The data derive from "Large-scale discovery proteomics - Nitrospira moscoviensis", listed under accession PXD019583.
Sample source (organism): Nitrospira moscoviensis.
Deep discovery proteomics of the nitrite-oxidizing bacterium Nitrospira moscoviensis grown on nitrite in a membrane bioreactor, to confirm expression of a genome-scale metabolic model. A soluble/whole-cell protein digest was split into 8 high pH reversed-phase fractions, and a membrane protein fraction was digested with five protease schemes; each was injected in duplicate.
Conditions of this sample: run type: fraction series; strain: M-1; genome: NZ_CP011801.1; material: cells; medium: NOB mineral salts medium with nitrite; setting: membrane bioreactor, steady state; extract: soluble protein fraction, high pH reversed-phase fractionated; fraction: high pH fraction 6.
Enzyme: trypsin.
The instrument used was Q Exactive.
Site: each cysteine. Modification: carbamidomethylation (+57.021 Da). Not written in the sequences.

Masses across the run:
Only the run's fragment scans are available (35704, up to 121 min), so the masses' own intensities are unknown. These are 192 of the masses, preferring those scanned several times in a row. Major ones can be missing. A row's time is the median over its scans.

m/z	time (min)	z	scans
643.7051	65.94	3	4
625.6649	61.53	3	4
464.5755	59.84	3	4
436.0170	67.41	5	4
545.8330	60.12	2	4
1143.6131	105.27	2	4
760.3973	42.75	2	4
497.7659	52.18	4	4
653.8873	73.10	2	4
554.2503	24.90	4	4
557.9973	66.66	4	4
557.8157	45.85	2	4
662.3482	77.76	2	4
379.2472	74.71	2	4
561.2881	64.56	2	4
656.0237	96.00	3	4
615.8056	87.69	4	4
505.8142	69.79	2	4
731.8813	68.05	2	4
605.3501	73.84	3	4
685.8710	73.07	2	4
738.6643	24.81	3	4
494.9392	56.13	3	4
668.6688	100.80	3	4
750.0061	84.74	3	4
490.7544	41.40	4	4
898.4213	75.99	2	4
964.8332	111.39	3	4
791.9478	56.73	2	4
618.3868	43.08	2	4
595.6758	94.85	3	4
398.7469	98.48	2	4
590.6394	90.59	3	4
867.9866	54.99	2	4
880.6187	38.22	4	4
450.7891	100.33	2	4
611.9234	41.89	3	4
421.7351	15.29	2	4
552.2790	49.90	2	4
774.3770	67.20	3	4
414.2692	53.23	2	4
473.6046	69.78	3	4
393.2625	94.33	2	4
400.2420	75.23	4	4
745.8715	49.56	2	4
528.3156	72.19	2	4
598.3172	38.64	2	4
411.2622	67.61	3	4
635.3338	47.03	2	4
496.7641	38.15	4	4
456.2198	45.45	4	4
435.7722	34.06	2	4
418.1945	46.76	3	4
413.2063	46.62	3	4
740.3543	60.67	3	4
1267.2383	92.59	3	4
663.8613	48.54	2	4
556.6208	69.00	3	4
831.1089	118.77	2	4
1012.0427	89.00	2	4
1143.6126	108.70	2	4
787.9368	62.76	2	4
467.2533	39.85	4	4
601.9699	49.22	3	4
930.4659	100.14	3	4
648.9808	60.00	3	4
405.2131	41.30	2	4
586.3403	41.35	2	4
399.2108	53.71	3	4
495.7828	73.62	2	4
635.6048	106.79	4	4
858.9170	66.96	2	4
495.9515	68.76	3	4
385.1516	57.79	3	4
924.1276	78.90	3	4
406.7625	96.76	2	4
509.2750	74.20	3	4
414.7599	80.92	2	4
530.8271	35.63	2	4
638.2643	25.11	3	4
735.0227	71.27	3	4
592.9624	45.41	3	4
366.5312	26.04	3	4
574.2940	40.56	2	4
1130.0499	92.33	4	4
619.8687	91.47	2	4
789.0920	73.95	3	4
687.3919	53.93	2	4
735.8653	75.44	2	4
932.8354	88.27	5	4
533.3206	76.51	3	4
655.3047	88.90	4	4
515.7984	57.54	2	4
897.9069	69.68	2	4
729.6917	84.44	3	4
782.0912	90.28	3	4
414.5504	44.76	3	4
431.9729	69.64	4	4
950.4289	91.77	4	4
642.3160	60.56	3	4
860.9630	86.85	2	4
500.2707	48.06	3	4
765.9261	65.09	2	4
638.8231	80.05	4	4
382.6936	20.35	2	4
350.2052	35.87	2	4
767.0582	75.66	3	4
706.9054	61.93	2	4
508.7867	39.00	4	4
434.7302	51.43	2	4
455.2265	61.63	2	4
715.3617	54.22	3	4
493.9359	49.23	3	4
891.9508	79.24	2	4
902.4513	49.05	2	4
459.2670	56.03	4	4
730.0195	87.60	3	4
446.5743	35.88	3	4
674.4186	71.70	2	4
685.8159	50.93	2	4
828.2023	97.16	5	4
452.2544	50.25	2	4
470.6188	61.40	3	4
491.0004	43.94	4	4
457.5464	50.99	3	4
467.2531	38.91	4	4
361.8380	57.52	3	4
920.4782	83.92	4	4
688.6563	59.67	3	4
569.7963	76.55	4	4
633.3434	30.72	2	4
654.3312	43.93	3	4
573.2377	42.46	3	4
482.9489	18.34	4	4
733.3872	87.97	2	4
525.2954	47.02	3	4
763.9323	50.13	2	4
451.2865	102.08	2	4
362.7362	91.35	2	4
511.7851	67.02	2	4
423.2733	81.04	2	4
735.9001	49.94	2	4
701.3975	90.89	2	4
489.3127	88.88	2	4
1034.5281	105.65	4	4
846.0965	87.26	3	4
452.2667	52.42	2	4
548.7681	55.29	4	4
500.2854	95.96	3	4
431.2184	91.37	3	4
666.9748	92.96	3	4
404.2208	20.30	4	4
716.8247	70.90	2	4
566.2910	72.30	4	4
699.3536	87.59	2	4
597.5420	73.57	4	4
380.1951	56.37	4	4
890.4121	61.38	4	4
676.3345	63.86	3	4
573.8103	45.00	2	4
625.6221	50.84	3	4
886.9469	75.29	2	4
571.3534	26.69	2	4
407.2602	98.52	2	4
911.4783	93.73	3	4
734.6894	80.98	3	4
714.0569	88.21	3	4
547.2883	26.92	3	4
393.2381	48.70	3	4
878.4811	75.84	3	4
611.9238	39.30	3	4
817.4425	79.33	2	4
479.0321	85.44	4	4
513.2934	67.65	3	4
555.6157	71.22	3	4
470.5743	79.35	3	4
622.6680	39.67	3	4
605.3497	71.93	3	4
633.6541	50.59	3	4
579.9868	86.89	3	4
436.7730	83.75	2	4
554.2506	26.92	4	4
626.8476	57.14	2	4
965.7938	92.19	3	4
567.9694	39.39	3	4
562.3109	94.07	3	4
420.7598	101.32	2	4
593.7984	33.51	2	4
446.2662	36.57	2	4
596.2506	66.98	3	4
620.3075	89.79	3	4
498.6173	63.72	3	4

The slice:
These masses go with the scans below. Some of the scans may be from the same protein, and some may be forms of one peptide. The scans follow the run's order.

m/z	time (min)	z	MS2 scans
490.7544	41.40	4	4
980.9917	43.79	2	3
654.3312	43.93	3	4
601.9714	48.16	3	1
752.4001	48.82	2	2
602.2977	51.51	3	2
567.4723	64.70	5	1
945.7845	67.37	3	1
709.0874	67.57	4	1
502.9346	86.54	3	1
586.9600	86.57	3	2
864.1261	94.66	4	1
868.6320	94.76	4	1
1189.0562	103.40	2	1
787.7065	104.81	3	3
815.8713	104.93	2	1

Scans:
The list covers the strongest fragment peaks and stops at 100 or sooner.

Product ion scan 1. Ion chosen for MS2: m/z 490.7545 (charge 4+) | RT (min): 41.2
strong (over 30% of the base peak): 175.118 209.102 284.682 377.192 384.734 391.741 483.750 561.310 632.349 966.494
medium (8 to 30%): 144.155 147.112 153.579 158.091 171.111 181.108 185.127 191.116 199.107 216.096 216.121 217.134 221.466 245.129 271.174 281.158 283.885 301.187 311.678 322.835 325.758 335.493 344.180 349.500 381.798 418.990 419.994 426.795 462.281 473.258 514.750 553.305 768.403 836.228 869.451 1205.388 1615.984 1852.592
Putative peptide: HAPALAAFTNPTTNSYKR (prob. 99%)
From: Glutamine synthetase (glnA, A0A0K2G9R8)
Ions assigned: 153.579 (b3²⁺), 158.091 (y1-NH3), 171.111 (PT-CO internal), 175.118 (y1), 181.108 (a2), 185.127 (AL internal), 199.107 (PT internal), 209.102 (b2), 216.096 (TN internal), 281.158 (b6²⁺), 322.835 (y8³⁺), 377.192 (b4), 483.750 (y8²⁺), 553.305 (y4), 561.310 (b6), 632.349 (b7), 768.403 (y6), 869.451 (y7), 966.494 (y8)

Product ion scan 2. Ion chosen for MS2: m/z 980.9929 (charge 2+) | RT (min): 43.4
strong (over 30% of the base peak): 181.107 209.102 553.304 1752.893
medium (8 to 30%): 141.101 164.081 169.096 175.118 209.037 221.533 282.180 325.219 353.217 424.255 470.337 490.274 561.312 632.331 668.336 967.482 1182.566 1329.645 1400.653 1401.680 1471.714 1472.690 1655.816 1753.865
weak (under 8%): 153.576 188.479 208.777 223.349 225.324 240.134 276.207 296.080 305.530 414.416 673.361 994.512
Against scan 1, this peptide measures about 0.98 Da heavier. The peaks in common include that scan's b2, b6, y1 and y4. Moved by the same mass: scan 1's y8 to 967.482.
Putative peptide: HAPALAAFTNPTTN[Deamidated]SYKR (prob. 98%)
From: Glutamine synthetase (glnA, A0A0K2G9R8)
Ions assigned: 141.101 (AP-CO internal), 169.096 (AP internal), 175.118 (y1), 181.107 (a2), 209.102 (b2), 240.134 (APA internal), 282.180 (PAL internal), 353.217 (APAL internal), 424.255 (PALAA internal), 490.274 (b5), 553.304 (y4), 561.312 (b6), 668.336 (y5), 967.482 (y8), 994.512 (b10), 1182.566 (y10), 1329.645 (y11), 1400.653 (y12), 1471.714 (y13), 1655.816 (y15), 1752.893 (y16)

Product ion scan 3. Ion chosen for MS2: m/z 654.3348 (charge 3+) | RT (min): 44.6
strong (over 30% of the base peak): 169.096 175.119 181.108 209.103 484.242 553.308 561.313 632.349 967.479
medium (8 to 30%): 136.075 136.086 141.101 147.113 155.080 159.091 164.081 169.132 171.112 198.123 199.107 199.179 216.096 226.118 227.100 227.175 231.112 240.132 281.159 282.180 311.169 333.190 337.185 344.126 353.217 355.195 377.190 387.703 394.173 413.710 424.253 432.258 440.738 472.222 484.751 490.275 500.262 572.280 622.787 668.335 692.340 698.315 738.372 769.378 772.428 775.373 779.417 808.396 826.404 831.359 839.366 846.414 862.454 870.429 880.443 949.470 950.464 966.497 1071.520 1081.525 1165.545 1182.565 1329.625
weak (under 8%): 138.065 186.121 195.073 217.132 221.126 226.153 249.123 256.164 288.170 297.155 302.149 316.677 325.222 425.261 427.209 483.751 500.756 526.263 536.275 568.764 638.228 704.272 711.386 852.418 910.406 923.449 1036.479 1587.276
The same neutral mass as scan 2, in a different charge state. The peaks in common include scan 2's b5, b6, y1, y4, y5, y8, y10 and y11.
Putative peptide: HAPALAAFTNPTTN[Deamidated]SYKR (prob. 90%)
From: Glutamine synthetase (glnA, A0A0K2G9R8)
Ions assigned: 136.075 (immonium Y), 141.101 (AP-CO internal), 169.096 (AP internal), 171.112 (PT-CO internal), 175.119 (y1), 181.108 (a2), 199.107 (PT internal), 209.103 (b2), 216.096 (TN internal), 221.126 (FT-CO internal), 231.112 (FT-H2O internal), 240.132 (APA internal), 249.123 (FT internal), 256.164 (ALA internal), 281.159 (b6²⁺), 282.180 (PAL internal), 316.677 (b7²⁺), 353.217 (APAL internal), 377.190 (b4), 424.253 (PALAA internal), 427.209 (y7-NH3²⁺), 440.738 (b9²⁺), 484.242 (y8²⁺), 490.275 (b5), 536.275 (y4-NH3), 553.308 (y4), 561.313 (b6), 632.349 (b7), 668.335 (y5), 769.378 (y6), 779.417 (b8), 852.418 (y7-H2O), 862.454 (b9-H2O), 870.429 (y7), 949.470 (y8-H2O), 950.464 (y8-NH3), 967.479 (y8), 1081.525 (y9), 1165.545 (y10-NH3), 1182.565 (y10), 1329.625 (y11)

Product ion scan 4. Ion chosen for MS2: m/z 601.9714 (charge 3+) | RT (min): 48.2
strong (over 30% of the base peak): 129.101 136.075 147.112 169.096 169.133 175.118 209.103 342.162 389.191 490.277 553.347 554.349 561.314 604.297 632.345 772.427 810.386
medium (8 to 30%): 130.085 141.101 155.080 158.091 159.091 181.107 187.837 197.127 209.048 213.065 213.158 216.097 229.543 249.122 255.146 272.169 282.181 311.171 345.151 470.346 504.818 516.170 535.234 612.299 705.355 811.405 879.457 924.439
Against scan 1, the neutral mass is about 156.10 Da lighter. Shared peaks include that scan's b2, b6 and b7. Moved by the same mass: that scan's y6 to 612.299 (y5 here), y8 to 810.386 (y7 here).
Putative peptide: HAPALAAFTNPTTNSYK (prob. 99%)
From: Glutamine synthetase (glnA, A0A0K2G9R8)
Ions assigned: 129.101 (y1-H2O), 130.085 (y1-NH3), 136.075 (immonium Y), 147.112 (y1), 181.107 (a2), 209.103 (b2), 282.181 (PAL internal), 490.277 (b5), 561.314 (b6), 612.299 (y5), 632.345 (b7), 705.355 (y13-H2O²⁺), 810.386 (y7), 924.439 (y8)

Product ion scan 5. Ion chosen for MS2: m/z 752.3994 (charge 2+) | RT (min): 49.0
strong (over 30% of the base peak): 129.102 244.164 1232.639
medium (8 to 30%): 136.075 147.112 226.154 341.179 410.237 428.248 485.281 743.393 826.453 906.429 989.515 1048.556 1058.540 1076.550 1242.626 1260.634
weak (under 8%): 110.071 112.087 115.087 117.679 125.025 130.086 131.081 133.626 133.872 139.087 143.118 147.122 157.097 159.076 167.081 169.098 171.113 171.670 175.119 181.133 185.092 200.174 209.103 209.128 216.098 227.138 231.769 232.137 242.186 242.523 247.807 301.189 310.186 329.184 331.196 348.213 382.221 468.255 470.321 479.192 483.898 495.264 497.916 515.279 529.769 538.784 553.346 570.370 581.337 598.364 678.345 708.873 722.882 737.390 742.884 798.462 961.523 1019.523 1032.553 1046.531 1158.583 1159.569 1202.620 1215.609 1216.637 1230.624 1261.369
Putative peptide: SAGIRIPMYSPSPK (prob. 99%)
From: Glutamine synthetase (glnA, A0A0K2G9R8)
Ions assigned: 112.087 (immonium R-NH3), 129.102 (y1-H2O), 130.086 (y1-NH3), 131.081 (a2), 136.075 (immonium Y), 143.118 (GI-CO internal), 147.112 (y1), 157.097 (SP-CO internal), 159.076 (b2), 167.081 (SP-H2O internal), 171.113 (GI internal), 185.092 (SP internal), 216.098 (b3), 226.154 (y2-H2O), 227.138 (y2-NH3), 244.164 (y2), 329.184 (b4), 331.196 (y3), 348.213 (b7²⁺), 410.237 (y4-H2O), 428.248 (y4), 468.255 (b5-NH3), 479.192 (PMYS internal), 485.281 (b5), 495.264 (b9²⁺), 515.279 (y5), 529.769 (b10-H2O²⁺), 538.784 (b10²⁺), 570.370 (a6), 581.337 (b6-NH3), 598.364 (b6), 678.345 (y6), 743.393 (p-H2O²⁺), 798.462 (a8), 826.453 (b8), 906.429 (y8), 961.523 (a9), 989.515 (b9), 1019.523 (y9), 1048.556 (a10), 1058.540 (b10-H2O), 1076.550 (b10), 1158.583 (y10-NH3), 1232.639 (a12), 1242.626 (b12-H2O), 1260.634 (b12)

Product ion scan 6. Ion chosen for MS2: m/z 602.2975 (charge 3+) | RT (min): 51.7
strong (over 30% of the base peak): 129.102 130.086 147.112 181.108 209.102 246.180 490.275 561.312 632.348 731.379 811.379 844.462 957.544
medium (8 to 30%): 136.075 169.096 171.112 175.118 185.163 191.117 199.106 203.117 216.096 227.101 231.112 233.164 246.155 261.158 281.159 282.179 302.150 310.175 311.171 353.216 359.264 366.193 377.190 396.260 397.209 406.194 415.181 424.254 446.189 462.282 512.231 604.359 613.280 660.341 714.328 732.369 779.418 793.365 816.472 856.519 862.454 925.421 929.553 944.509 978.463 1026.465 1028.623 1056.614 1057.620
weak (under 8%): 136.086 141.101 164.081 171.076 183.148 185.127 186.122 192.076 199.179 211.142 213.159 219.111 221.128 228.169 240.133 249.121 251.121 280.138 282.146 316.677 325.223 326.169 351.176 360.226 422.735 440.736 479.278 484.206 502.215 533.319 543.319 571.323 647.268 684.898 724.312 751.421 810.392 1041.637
Compared with scan 4, the neutral mass is about 0.98 Da heavier. Recurring here: scan 4's b2, b5, b6, b7 and y1. Moved by the same mass: scan 4's y5 to 613.280, y7 to 811.379, y8 to 925.421.
Putative peptide: HAPALAAFTNPTTN[Deamidated]SYK (prob. 99%)
From: Glutamine synthetase (glnA, A0A0K2G9R8)
Ions assigned: 129.102 (y1-H2O), 130.086 (y1-NH3), 136.075 (immonium Y), 141.101 (AP-CO internal), 147.112 (y1), 169.096 (AP internal), 181.108 (a2), 185.127 (AL internal), 191.117 (AF-CO internal), 199.106 (y3²⁺), 209.102 (b2), 216.096 (TN internal), 219.111 (AF internal), 221.128 (FT-CO internal), 231.112 (FT-H2O internal), 240.133 (APA internal), 249.121 (FT internal), 281.159 (b6²⁺), 282.179 (PAL internal), 310.175 (y2), 316.677 (b7²⁺), 353.216 (APAL internal), 377.190 (b4), 397.209 (y3), 406.194 (y7²⁺), 415.181 (PTTN[Deamidated] internal), 424.254 (PALAA internal), 440.736 (b9²⁺), 462.282 (a5), 490.275 (b5), 502.215 (PTTN[Deamidated]S internal), 512.231 (y4), 533.319 (a6), 561.312 (b6), 571.323 (PALAAF internal), 613.280 (y5), 632.348 (b7), 714.328 (y6), 751.421 (a8), 779.418 (b8), 793.365 (y7-H2O), 811.379 (y7), 862.454 (b9-H2O), 925.421 (y8), 1026.465 (y9)

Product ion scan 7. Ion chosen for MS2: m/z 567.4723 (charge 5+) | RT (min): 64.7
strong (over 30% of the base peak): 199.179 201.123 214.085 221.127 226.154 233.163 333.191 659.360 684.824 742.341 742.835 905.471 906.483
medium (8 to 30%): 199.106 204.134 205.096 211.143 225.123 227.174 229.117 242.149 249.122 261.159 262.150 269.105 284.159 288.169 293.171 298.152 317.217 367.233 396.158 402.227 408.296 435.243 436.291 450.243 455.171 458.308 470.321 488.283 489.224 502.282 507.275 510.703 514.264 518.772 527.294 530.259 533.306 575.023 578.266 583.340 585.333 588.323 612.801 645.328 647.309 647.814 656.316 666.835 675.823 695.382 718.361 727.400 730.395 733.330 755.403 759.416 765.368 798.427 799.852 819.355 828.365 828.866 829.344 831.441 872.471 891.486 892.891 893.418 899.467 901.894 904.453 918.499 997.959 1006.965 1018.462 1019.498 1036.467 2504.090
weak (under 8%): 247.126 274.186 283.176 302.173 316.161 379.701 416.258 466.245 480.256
Putative peptide: TVTFM[Oxidation]PKPIFGDN[Deamidated]GSGMHTHQSIWK (prob. 99%)
From: Glutamine synthetase (glnA, A0A0K2G9R8)
Ions assigned: 201.123 (b2), 284.159 (b3-H2O), 302.173 (b3), 316.161 (y2-NH3), 333.191 (y2), 396.158 (TFM[Oxidation] internal), 436.291 (PKPI internal), 450.243 (y7²⁺), 507.275 (b9-H2O²⁺), 518.772 (y8²⁺), 530.259 (PIFGD internal), 533.306 (y4), 578.266 (b5-H2O), 612.801 (y10²⁺), 647.309 (y11-H2O²⁺), 647.814 (y11-H2O²⁺ iso1), 656.316 (y11²⁺), 666.835 (b12-H2O²⁺), 675.823 (y12-H2O²⁺), 684.824 (y12²⁺), 733.330 (y13-H2O²⁺), 742.341 (y13²⁺), 798.427 (y6), 799.852 (y14²⁺), 819.355 (y15-H2O²⁺), 828.365 (y15²⁺), 828.866 (y15²⁺ iso1), 892.891 (y16-H2O²⁺), 899.467 (y7), 901.894 (y16²⁺), 997.959 (y18-H2O²⁺), 1006.965 (y18²⁺), 1018.462 (b19²⁺), 1019.498 (y8-NH3)

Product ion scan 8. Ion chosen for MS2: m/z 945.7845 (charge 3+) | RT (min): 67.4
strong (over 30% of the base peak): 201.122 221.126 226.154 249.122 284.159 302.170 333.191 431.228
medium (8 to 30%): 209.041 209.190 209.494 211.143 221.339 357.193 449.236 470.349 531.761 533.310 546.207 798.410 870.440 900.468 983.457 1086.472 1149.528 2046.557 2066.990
Putative peptide: TVTFM[Oxidation]PKPIFGDN[Deamidated]GSGMHTHQSIWK picked at isotope +2 (prob. 65%); else TVTFMPKPIFGDNGSGM[Oxidation]HTHQSIWK picked at isotope +3 (prob. 15%); else TVTFM[Oxidation]PKPIFGDNGSGMHTHQ[Deamidated]SIWK picked at isotope +2 (prob. 5%)
From: Glutamine synthetase (glnA, A0A0K2G9R8)
Ions assigned (best match): 201.122 (b2), 211.143 (PI internal), 221.126 (TF-CO internal), 226.154 (PK internal), 249.122 (TF internal), 284.159 (b3-H2O), 302.170 (b3), 333.191 (y2), 431.228 (b4-H2O), 449.236 (b4), 533.310 (y4), 798.410 (y6), 900.468 (b8-H2O)

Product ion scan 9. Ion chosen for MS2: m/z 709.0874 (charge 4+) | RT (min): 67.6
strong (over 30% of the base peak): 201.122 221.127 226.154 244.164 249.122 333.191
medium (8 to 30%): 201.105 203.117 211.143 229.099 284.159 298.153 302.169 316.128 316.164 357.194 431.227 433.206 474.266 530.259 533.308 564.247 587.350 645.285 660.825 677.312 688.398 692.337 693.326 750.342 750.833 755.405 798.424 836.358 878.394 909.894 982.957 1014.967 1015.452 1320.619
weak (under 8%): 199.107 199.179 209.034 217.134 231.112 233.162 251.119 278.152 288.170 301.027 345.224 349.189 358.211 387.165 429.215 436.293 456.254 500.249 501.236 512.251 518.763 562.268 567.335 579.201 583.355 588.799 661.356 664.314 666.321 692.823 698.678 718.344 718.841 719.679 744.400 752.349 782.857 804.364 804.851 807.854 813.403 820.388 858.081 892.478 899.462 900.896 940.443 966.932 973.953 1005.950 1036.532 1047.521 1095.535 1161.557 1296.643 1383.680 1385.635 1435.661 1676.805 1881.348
The same neutral mass as scan 7, in a different charge state, but 3 min later. A modification may sit on another residue here, which would move the fragments between the two sites. The peaks in common include scan 7's b2, b3, y2, y4, y6, y7 and y8²⁺.
Putative peptide: TVTFMPKPIFGDN[Deamidated]GSGM[Oxidation]HTHQSIWK (prob. 98%)
From: Glutamine synthetase (glnA, A0A0K2G9R8)
Ions assigned: 201.122 (b2), 284.159 (b3-H2O), 302.169 (b3), 316.164 (y2-NH3), 333.191 (y2), 357.194 (MPK internal), 358.211 (PIF internal), 431.227 (b4-H2O), 433.206 (IFGD internal), 436.293 (PKPI internal), 518.763 (y8²⁺), 530.259 (PIFGD internal), 533.308 (y4), 562.268 (b5-H2O), 583.355 (PKPIF internal), 645.285 (PIFGDN[Deamidated] internal), 660.825 (y12-CH4SO²⁺), 661.356 (y5), 664.314 (y11²⁺), 692.823 (y12²⁺), 693.326 (y12²⁺ iso1), 719.679 (y19³⁺), 750.342 (y13²⁺), 798.424 (y6), 804.364 (y15-CH4SO²⁺), 807.854 (y14²⁺), 836.358 (y15²⁺), 899.462 (y7), 900.896 (y16-H2O²⁺), 909.894 (y16²⁺), 982.957 (y18-CH4SO²⁺), 1005.950 (y18-H2O²⁺), 1014.967 (y18²⁺), 1036.532 (y8), 1435.661 (y13-CH4SO)

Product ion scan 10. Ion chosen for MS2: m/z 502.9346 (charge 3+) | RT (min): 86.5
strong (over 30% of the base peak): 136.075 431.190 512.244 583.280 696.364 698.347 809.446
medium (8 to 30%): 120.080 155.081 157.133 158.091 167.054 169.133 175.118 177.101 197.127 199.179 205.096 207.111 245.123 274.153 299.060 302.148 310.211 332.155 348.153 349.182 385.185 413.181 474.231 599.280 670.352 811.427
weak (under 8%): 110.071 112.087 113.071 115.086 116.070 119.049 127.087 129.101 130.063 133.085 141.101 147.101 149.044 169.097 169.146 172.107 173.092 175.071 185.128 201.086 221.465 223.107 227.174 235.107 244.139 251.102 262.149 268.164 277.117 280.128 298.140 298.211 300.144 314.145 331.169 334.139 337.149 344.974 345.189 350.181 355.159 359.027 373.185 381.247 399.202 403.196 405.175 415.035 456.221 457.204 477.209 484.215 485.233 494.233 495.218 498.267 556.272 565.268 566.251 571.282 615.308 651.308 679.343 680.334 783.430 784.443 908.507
Putative peptide: PGFEAPVLLAYSSR (prob. 99%)
From: Glutamine synthetase (glnA, A0A0K2G9R8)
Ions assigned: 112.087 (immonium R-NH3), 120.080 (immonium F), 127.087 (a2), 136.075 (immonium Y), 141.101 (AP-CO internal), 155.081 (b2), 157.133 (LA-CO internal), 158.091 (y1-NH3), 169.097 (AP internal), 169.133 (PV-CO internal), 173.092 (EA-CO internal), 175.071 (SS internal), 175.118 (y1), 177.101 (GF-CO internal), 185.128 (LA internal), 197.127 (PV internal), 199.179 (LL-CO internal), 201.086 (EA internal), 205.096 (GF internal), 207.111 (AY-CO internal), 223.107 (YS-CO internal), 227.174 (LL internal), 235.107 (AY internal), 244.139 (y2-H2O), 245.123 (y2-NH3), 251.102 (YS internal), 262.149 (y2), 268.164 (APV internal), 274.153 (a3), 277.117 (FE internal), 280.128 (EAP-H2O internal), 298.140 (EAP internal), 298.211 (LLA internal), 302.148 (b3), 310.211 (PVL internal), 331.169 (y3-H2O), 332.155 (y3-NH3), 334.139 (GFE internal), 348.153 (FEA internal), 349.182 (y3), 381.247 (APVL internal), 403.196 (a4), 405.175 (GFEA internal), 413.181 (b4-H2O), 431.190 (b4), 484.215 (b5-H2O), 494.233 (y4-H2O), 495.218 (y4-NH3), 512.244 (y4), 565.268 (y5-H2O), 566.251 (y5-NH3), 571.282 (a6), 583.280 (y5), 599.280 (b6), 670.352 (a7), 679.343 (y6-NH3), 680.334 (b7-H2O), 696.364 (y6), 698.347 (b7), 783.430 (a8), 809.446 (y7), 811.427 (b8), 908.507 (y8)

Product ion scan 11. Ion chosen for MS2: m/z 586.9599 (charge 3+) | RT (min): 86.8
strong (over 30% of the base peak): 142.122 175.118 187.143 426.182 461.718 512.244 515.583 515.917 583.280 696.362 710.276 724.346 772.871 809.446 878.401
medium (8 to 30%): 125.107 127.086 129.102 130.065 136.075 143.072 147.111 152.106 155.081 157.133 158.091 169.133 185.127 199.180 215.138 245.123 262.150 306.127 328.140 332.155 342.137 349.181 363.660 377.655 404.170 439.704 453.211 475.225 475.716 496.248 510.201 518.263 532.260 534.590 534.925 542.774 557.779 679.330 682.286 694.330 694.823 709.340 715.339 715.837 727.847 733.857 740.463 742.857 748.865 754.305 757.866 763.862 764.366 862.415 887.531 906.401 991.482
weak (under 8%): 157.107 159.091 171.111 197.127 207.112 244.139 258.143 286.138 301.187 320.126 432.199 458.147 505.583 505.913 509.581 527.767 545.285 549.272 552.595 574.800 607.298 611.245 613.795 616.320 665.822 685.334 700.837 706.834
Against scan 10, this peptide measures about 252.08 Da heavier. The peaks in common include scan 10's y1, y2, y3, y4, y5, y6 and y7.
Putative peptide: LTPGFEAPVLLAYSSR and a calcium ion in place of two protons (+37.947 Da), position not fixed by the fragments (prob. 90%)
From: Glutamine synthetase (glnA, A0A0K2G9R8)
Ions assigned: 136.075 (immonium Y), 157.107 (y1-H2O), 158.091 (y1-NH3), 175.118 (y1), 187.143 (a2), 197.127 (b2-H2O), 215.138 (b2), 244.139 (y2-H2O), 245.123 (y2-NH3), 262.150 (y2), 332.155 (y3-NH3), 349.181 (y3), 512.244 (y4), 515.583 (y14³⁺), 515.917 (y14³⁺ iso1), 583.280 (y5), 696.362 (y6), 715.339 (y13-H2O²⁺), 715.837 (y13-NH3²⁺), 724.346 (y13²⁺), 754.305 (b7), 763.862 (y14-H2O²⁺), 764.366 (y14-H2O²⁺ iso1), 772.871 (y14²⁺), 809.446 (y7)

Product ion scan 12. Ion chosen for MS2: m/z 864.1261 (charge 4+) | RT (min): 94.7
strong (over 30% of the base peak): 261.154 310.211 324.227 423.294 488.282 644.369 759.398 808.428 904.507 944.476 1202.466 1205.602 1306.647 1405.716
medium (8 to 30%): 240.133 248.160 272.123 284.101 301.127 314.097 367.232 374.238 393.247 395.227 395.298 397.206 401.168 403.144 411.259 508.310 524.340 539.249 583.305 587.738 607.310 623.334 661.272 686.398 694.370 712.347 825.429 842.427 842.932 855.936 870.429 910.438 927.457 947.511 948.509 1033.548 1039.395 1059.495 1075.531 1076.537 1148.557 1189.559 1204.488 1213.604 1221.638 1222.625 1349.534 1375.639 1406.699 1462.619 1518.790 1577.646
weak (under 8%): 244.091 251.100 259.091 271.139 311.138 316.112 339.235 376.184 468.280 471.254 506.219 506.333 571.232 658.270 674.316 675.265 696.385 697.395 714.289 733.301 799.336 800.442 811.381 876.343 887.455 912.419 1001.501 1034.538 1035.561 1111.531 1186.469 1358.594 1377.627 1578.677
Putative peptide: YDQTSHSGYYFIDSEEGVWNMGQDGVNLGGK (prob. 99%)
From: Glutamine synthetase (glnA, A0A0K2G9R8)
Ions assigned: 251.100 (a2), 261.154 (y3), 271.139 (GVN internal), 272.123 (DGV internal), 316.112 (EEG internal), 374.238 (y4), 376.184 (FID internal), 403.144 (SEEG internal), 471.254 (y5-NH3), 488.282 (y5), 539.249 (YFID internal), 644.369 (y7), 675.265 (b11²⁺), 714.289 (b6-H2O), 759.398 (y8), 870.429 (y9-NH3), 876.343 (b8), 887.455 (y9), 927.457 (y10-NH3), 944.476 (y10), 1039.395 (b9), 1189.559 (y12), 1202.466 (b10), 1349.534 (b11), 1358.594 (y13-NH3), 1375.639 (y13), 1462.619 (b12), 1577.646 (b13)
Probable second peptide in the scan: IPLVTGDEPIADIFTK, 2+, precursor 864.97. Ions: 248.160 (y2), 324.227 (b3), 395.227 (y3), 423.294 (b4), 508.310 (y4), 524.340 (b5), 623.334 (y5), 694.370 (y6), 696.385 (b7), 825.429 (b8), 904.507 (y8), 1033.548 (y9), 1035.561 (b10), 1205.602 (y11), 1306.647 (y12), 1405.716 (y13), 1518.790 (y14)

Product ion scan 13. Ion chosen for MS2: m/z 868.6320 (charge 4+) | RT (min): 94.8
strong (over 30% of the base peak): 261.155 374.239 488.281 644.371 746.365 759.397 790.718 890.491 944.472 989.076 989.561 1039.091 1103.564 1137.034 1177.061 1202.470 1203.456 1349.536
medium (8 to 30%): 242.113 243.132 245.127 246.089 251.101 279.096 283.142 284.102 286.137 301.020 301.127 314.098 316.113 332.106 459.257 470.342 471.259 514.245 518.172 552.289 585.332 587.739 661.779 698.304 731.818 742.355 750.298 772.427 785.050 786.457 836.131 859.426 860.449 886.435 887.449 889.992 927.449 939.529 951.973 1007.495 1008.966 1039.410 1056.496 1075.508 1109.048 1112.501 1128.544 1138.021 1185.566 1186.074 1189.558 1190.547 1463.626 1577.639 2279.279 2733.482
Putative peptide: YDQTSHSGYYFIDSEEGVW[Oxidation]NMGQDGVNLGGK picked at isotope +2 (prob. 85%)
From: Glutamine synthetase (glnA, A0A0K2G9R8)
Ions assigned: 251.101 (a2), 261.155 (y3), 279.096 (b2), 286.137 (EGV internal), 314.098 (DSE-H2O internal), 316.113 (EEG internal), 332.106 (DSE internal), 374.239 (y4), 471.259 (y5-NH3), 488.281 (y5), 644.371 (y7), 731.818 (b12²⁺), 759.397 (y8), 887.449 (y9), 927.449 (y10-NH3), 944.472 (y10), 1039.410 (b9), 1075.508 (y11), 1189.558 (y12), 1202.470 (b10), 1349.536 (b11), 1577.639 (b13)

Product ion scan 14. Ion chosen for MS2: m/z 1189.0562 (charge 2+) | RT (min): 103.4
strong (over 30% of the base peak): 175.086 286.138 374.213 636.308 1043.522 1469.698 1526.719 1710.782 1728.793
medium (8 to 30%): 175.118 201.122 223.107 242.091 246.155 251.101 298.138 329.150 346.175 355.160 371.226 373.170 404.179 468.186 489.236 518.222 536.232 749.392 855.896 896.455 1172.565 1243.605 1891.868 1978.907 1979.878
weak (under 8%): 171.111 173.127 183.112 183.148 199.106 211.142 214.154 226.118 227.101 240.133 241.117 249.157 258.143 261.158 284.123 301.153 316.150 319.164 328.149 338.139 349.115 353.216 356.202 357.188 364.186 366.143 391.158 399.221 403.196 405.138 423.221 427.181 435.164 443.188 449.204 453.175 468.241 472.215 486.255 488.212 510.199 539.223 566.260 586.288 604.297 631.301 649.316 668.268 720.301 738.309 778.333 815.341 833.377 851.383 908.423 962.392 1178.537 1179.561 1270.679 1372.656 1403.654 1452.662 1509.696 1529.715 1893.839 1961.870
Putative peptide: LGDISYW[Oxidation]GPEAEFFIFDQAR (prob. 90%)
From: Glutamine synthetase (glnA, A0A0K2G9R8)
Ions assigned: 171.111 (b2), 173.127 (IS-CO internal), 175.118 (y1), 183.112 (IS-H2O internal), 199.106 (PE-CO internal), 201.122 (IS internal), 223.107 (SY-CO internal), 227.101 (PE internal), 246.155 (y2), 251.101 (SY internal), 258.143 (a3), 261.158 (FI internal), 284.123 (GPE internal), 286.138 (b3), 298.138 (PEA internal), 316.150 (DIS internal), 346.175 (ISY-H2O internal), 355.160 (GPEA internal), 356.202 (y3-H2O), 357.188 (y3-NH3), 364.186 (ISY internal), 366.143 (YW[Oxidation] internal), 371.226 (a4), 373.170 (GDIS internal), 374.213 (y3), 391.158 (FDQ internal), 399.221 (b4), 427.181 (PEAE internal), 435.164 (SYW[Oxidation]-H2O internal), 453.175 (SYW[Oxidation] internal), 468.241 (b5-H2O), 472.215 (y4-NH3), 486.255 (b5), 489.236 (y4), 510.199 (SYW[Oxidation]G internal), 566.260 (ISYW[Oxidation] internal), 631.301 (b6-H2O), 636.308 (y5), 649.316 (b6), 749.392 (y6), 833.377 (b7-H2O), 851.383 (b7), 855.896 (y14-H2O²⁺), 896.455 (y7), 908.423 (b8), 1043.522 (y8), 1172.565 (y9), 1243.605 (y10), 1372.656 (y11), 1452.662 (y12-NH3), 1469.698 (y12), 1509.696 (y13-NH3), 1526.719 (y13), 1710.782 (y14-H2O), 1728.793 (y14), 1891.868 (y15), 1961.870 (y16-NH3), 1978.907 (y16)

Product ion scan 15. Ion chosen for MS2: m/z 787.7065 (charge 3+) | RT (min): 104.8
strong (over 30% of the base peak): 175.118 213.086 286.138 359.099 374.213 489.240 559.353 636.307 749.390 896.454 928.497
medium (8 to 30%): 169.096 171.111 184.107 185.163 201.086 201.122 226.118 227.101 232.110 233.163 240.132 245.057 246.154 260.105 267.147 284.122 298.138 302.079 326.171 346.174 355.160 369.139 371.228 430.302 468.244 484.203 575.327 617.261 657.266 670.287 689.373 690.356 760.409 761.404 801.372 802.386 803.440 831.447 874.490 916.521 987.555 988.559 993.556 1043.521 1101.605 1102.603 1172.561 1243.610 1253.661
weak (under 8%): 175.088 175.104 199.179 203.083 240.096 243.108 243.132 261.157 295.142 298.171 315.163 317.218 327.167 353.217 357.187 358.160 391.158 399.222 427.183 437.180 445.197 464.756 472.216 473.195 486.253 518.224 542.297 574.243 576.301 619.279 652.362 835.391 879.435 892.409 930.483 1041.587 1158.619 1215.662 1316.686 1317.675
Relative to scan 14, this peptide measures about 16.00 Da lighter. Shared peaks include that scan's y3, y4, y5, y6, y7, y8, y9 and y10. Moved by the same mass: scan 14's b7 to 835.391, b8 to 892.409.
Putative peptide: LGDISYWGPEAEFFIFDQAR (prob. 99%)
From: Glutamine synthetase (glnA, A0A0K2G9R8)
Ions assigned: 171.111 (b2), 175.118 (y1), 246.154 (y2), 284.122 (GPE internal), 286.138 (b3), 298.138 (PEA internal), 355.160 (GPEA internal), 357.187 (y3-NH3), 371.228 (a4), 374.213 (y3), 391.158 (FDQ internal), 399.222 (b4), 427.183 (PEAE internal), 437.180 (SYW internal), 468.244 (b5-H2O), 472.216 (y4-NH3), 486.253 (b5), 489.240 (y4), 619.279 (y5-NH3), 636.307 (y5), 749.390 (y6), 835.391 (b7), 879.435 (y7-NH3), 892.409 (b8), 896.454 (y7), 1043.521 (y8), 1172.561 (y9), 1243.610 (y10)
Probable second peptide in the scan: VLEPQELLALPDLPAALMQAAR, 3+, precursor 787.10. Ions: 689.373 (y6), 760.409 (y7), 831.447 (y8), 928.497 (y9), 993.556 (b9), 1041.587 (y10), 1253.661 (y12)

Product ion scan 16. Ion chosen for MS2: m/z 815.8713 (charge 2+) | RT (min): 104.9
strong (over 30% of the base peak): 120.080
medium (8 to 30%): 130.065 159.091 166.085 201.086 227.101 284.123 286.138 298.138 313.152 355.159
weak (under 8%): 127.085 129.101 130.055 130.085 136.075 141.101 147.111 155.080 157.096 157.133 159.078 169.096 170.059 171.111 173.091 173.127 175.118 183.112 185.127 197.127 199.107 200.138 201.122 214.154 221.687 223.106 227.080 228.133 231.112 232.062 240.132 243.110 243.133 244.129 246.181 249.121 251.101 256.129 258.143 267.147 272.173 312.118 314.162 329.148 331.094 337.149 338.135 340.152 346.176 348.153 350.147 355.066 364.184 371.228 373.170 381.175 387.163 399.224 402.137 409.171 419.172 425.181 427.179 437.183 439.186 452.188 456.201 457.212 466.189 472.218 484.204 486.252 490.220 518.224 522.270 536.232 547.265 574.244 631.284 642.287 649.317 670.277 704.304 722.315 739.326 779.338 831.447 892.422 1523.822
Against scan 15, the neutral mass is about 730.37 Da lighter. The peaks in common include scan 15's b2, b3, b4, b5 and b8. Moved by the same mass: that scan's y7 to 166.085 (y1 here), y8 to 313.152 (y2 here).
Putative peptide: LGDISYWGPEAEFF (prob. 99%)
From: Glutamine synthetase (glnA, A0A0K2G9R8)
Ions assigned: 120.080 (immonium F), 127.085 (GP-CO internal), 136.075 (immonium Y), 155.080 (GP internal), 159.091 (immonium W), 166.085 (y1), 171.111 (b2), 173.091 (EA-CO internal), 173.127 (IS-CO internal), 183.112 (IS-H2O internal), 199.107 (PE-CO internal), 201.086 (EA internal), 201.122 (IS internal), 223.106 (SY-CO internal), 227.101 (PE internal), 251.101 (SY internal), 258.143 (a3), 284.123 (GPE internal), 286.138 (b3), 298.138 (PEA internal), 313.152 (y2), 346.176 (ISY-H2O internal), 348.153 (AEF internal), 350.147 (YW internal), 355.159 (GPEA internal), 364.184 (ISY internal), 371.228 (a4), 373.170 (GDIS internal), 399.224 (b4), 427.179 (PEAE internal), 486.252 (b5), 574.244 (PEAEF internal), 649.317 (b6), 739.326 (y6), 892.422 (b8)

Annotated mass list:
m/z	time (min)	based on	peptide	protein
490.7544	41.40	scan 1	HAPALAAFTNPTTNSYKR	glnA
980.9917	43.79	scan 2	HAPALAAFTNPTTN[Deamidated]SYKR	glnA
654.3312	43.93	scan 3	HAPALAAFTNPTTN[Deamidated]SYKR	glnA
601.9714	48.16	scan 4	HAPALAAFTNPTTNSYK	glnA
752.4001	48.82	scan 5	SAGIRIPMYSPSPK	glnA
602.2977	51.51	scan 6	HAPALAAFTNPTTN[Deamidated]SYK	glnA
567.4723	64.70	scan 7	TVTFM[Oxidation]PKPIFGDN[Deamidated]GSGMHTHQSIWK	glnA
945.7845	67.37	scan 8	TVTFM[Oxidation]PKPIFGDN[Deamidated]GSGMHTHQSIWK picked at isotope +2 (modification uncertain)	glnA
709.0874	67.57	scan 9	TVTFMPKPIFGDN[Deamidated]GSGM[Oxidation]HTHQSIWK	glnA
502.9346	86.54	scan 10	PGFEAPVLLAYSSR	glnA
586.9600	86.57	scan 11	LTPGFEAPVLLAYSSR, carrying a calcium ion in place of two protons (+37.947 Da) at an undetermined site	glnA
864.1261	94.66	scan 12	YDQTSHSGYYFIDSEEGVWNMGQDGVNLGGK	glnA
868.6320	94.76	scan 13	YDQTSHSGYYFIDSEEGVW[Oxidation]NMGQDGVNLGGK picked at isotope +2	glnA
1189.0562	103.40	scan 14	LGDISYW[Oxidation]GPEAEFFIFDQAR	glnA
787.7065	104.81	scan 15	LGDISYWGPEAEFFIFDQAR	glnA
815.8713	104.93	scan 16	LGDISYWGPEAEFF	glnA

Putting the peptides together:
- Scans 1, 2, 3, 4, 5, 6, 7, 8, 9, 10, 11, 12, 13, 14, 15 and 16: 9 peptides of Glutamine synthetase (glnA, A0A0K2G9R8). These scans cover residues 121-171, 251-275, 303-336 and 339-352 of its 469 residues.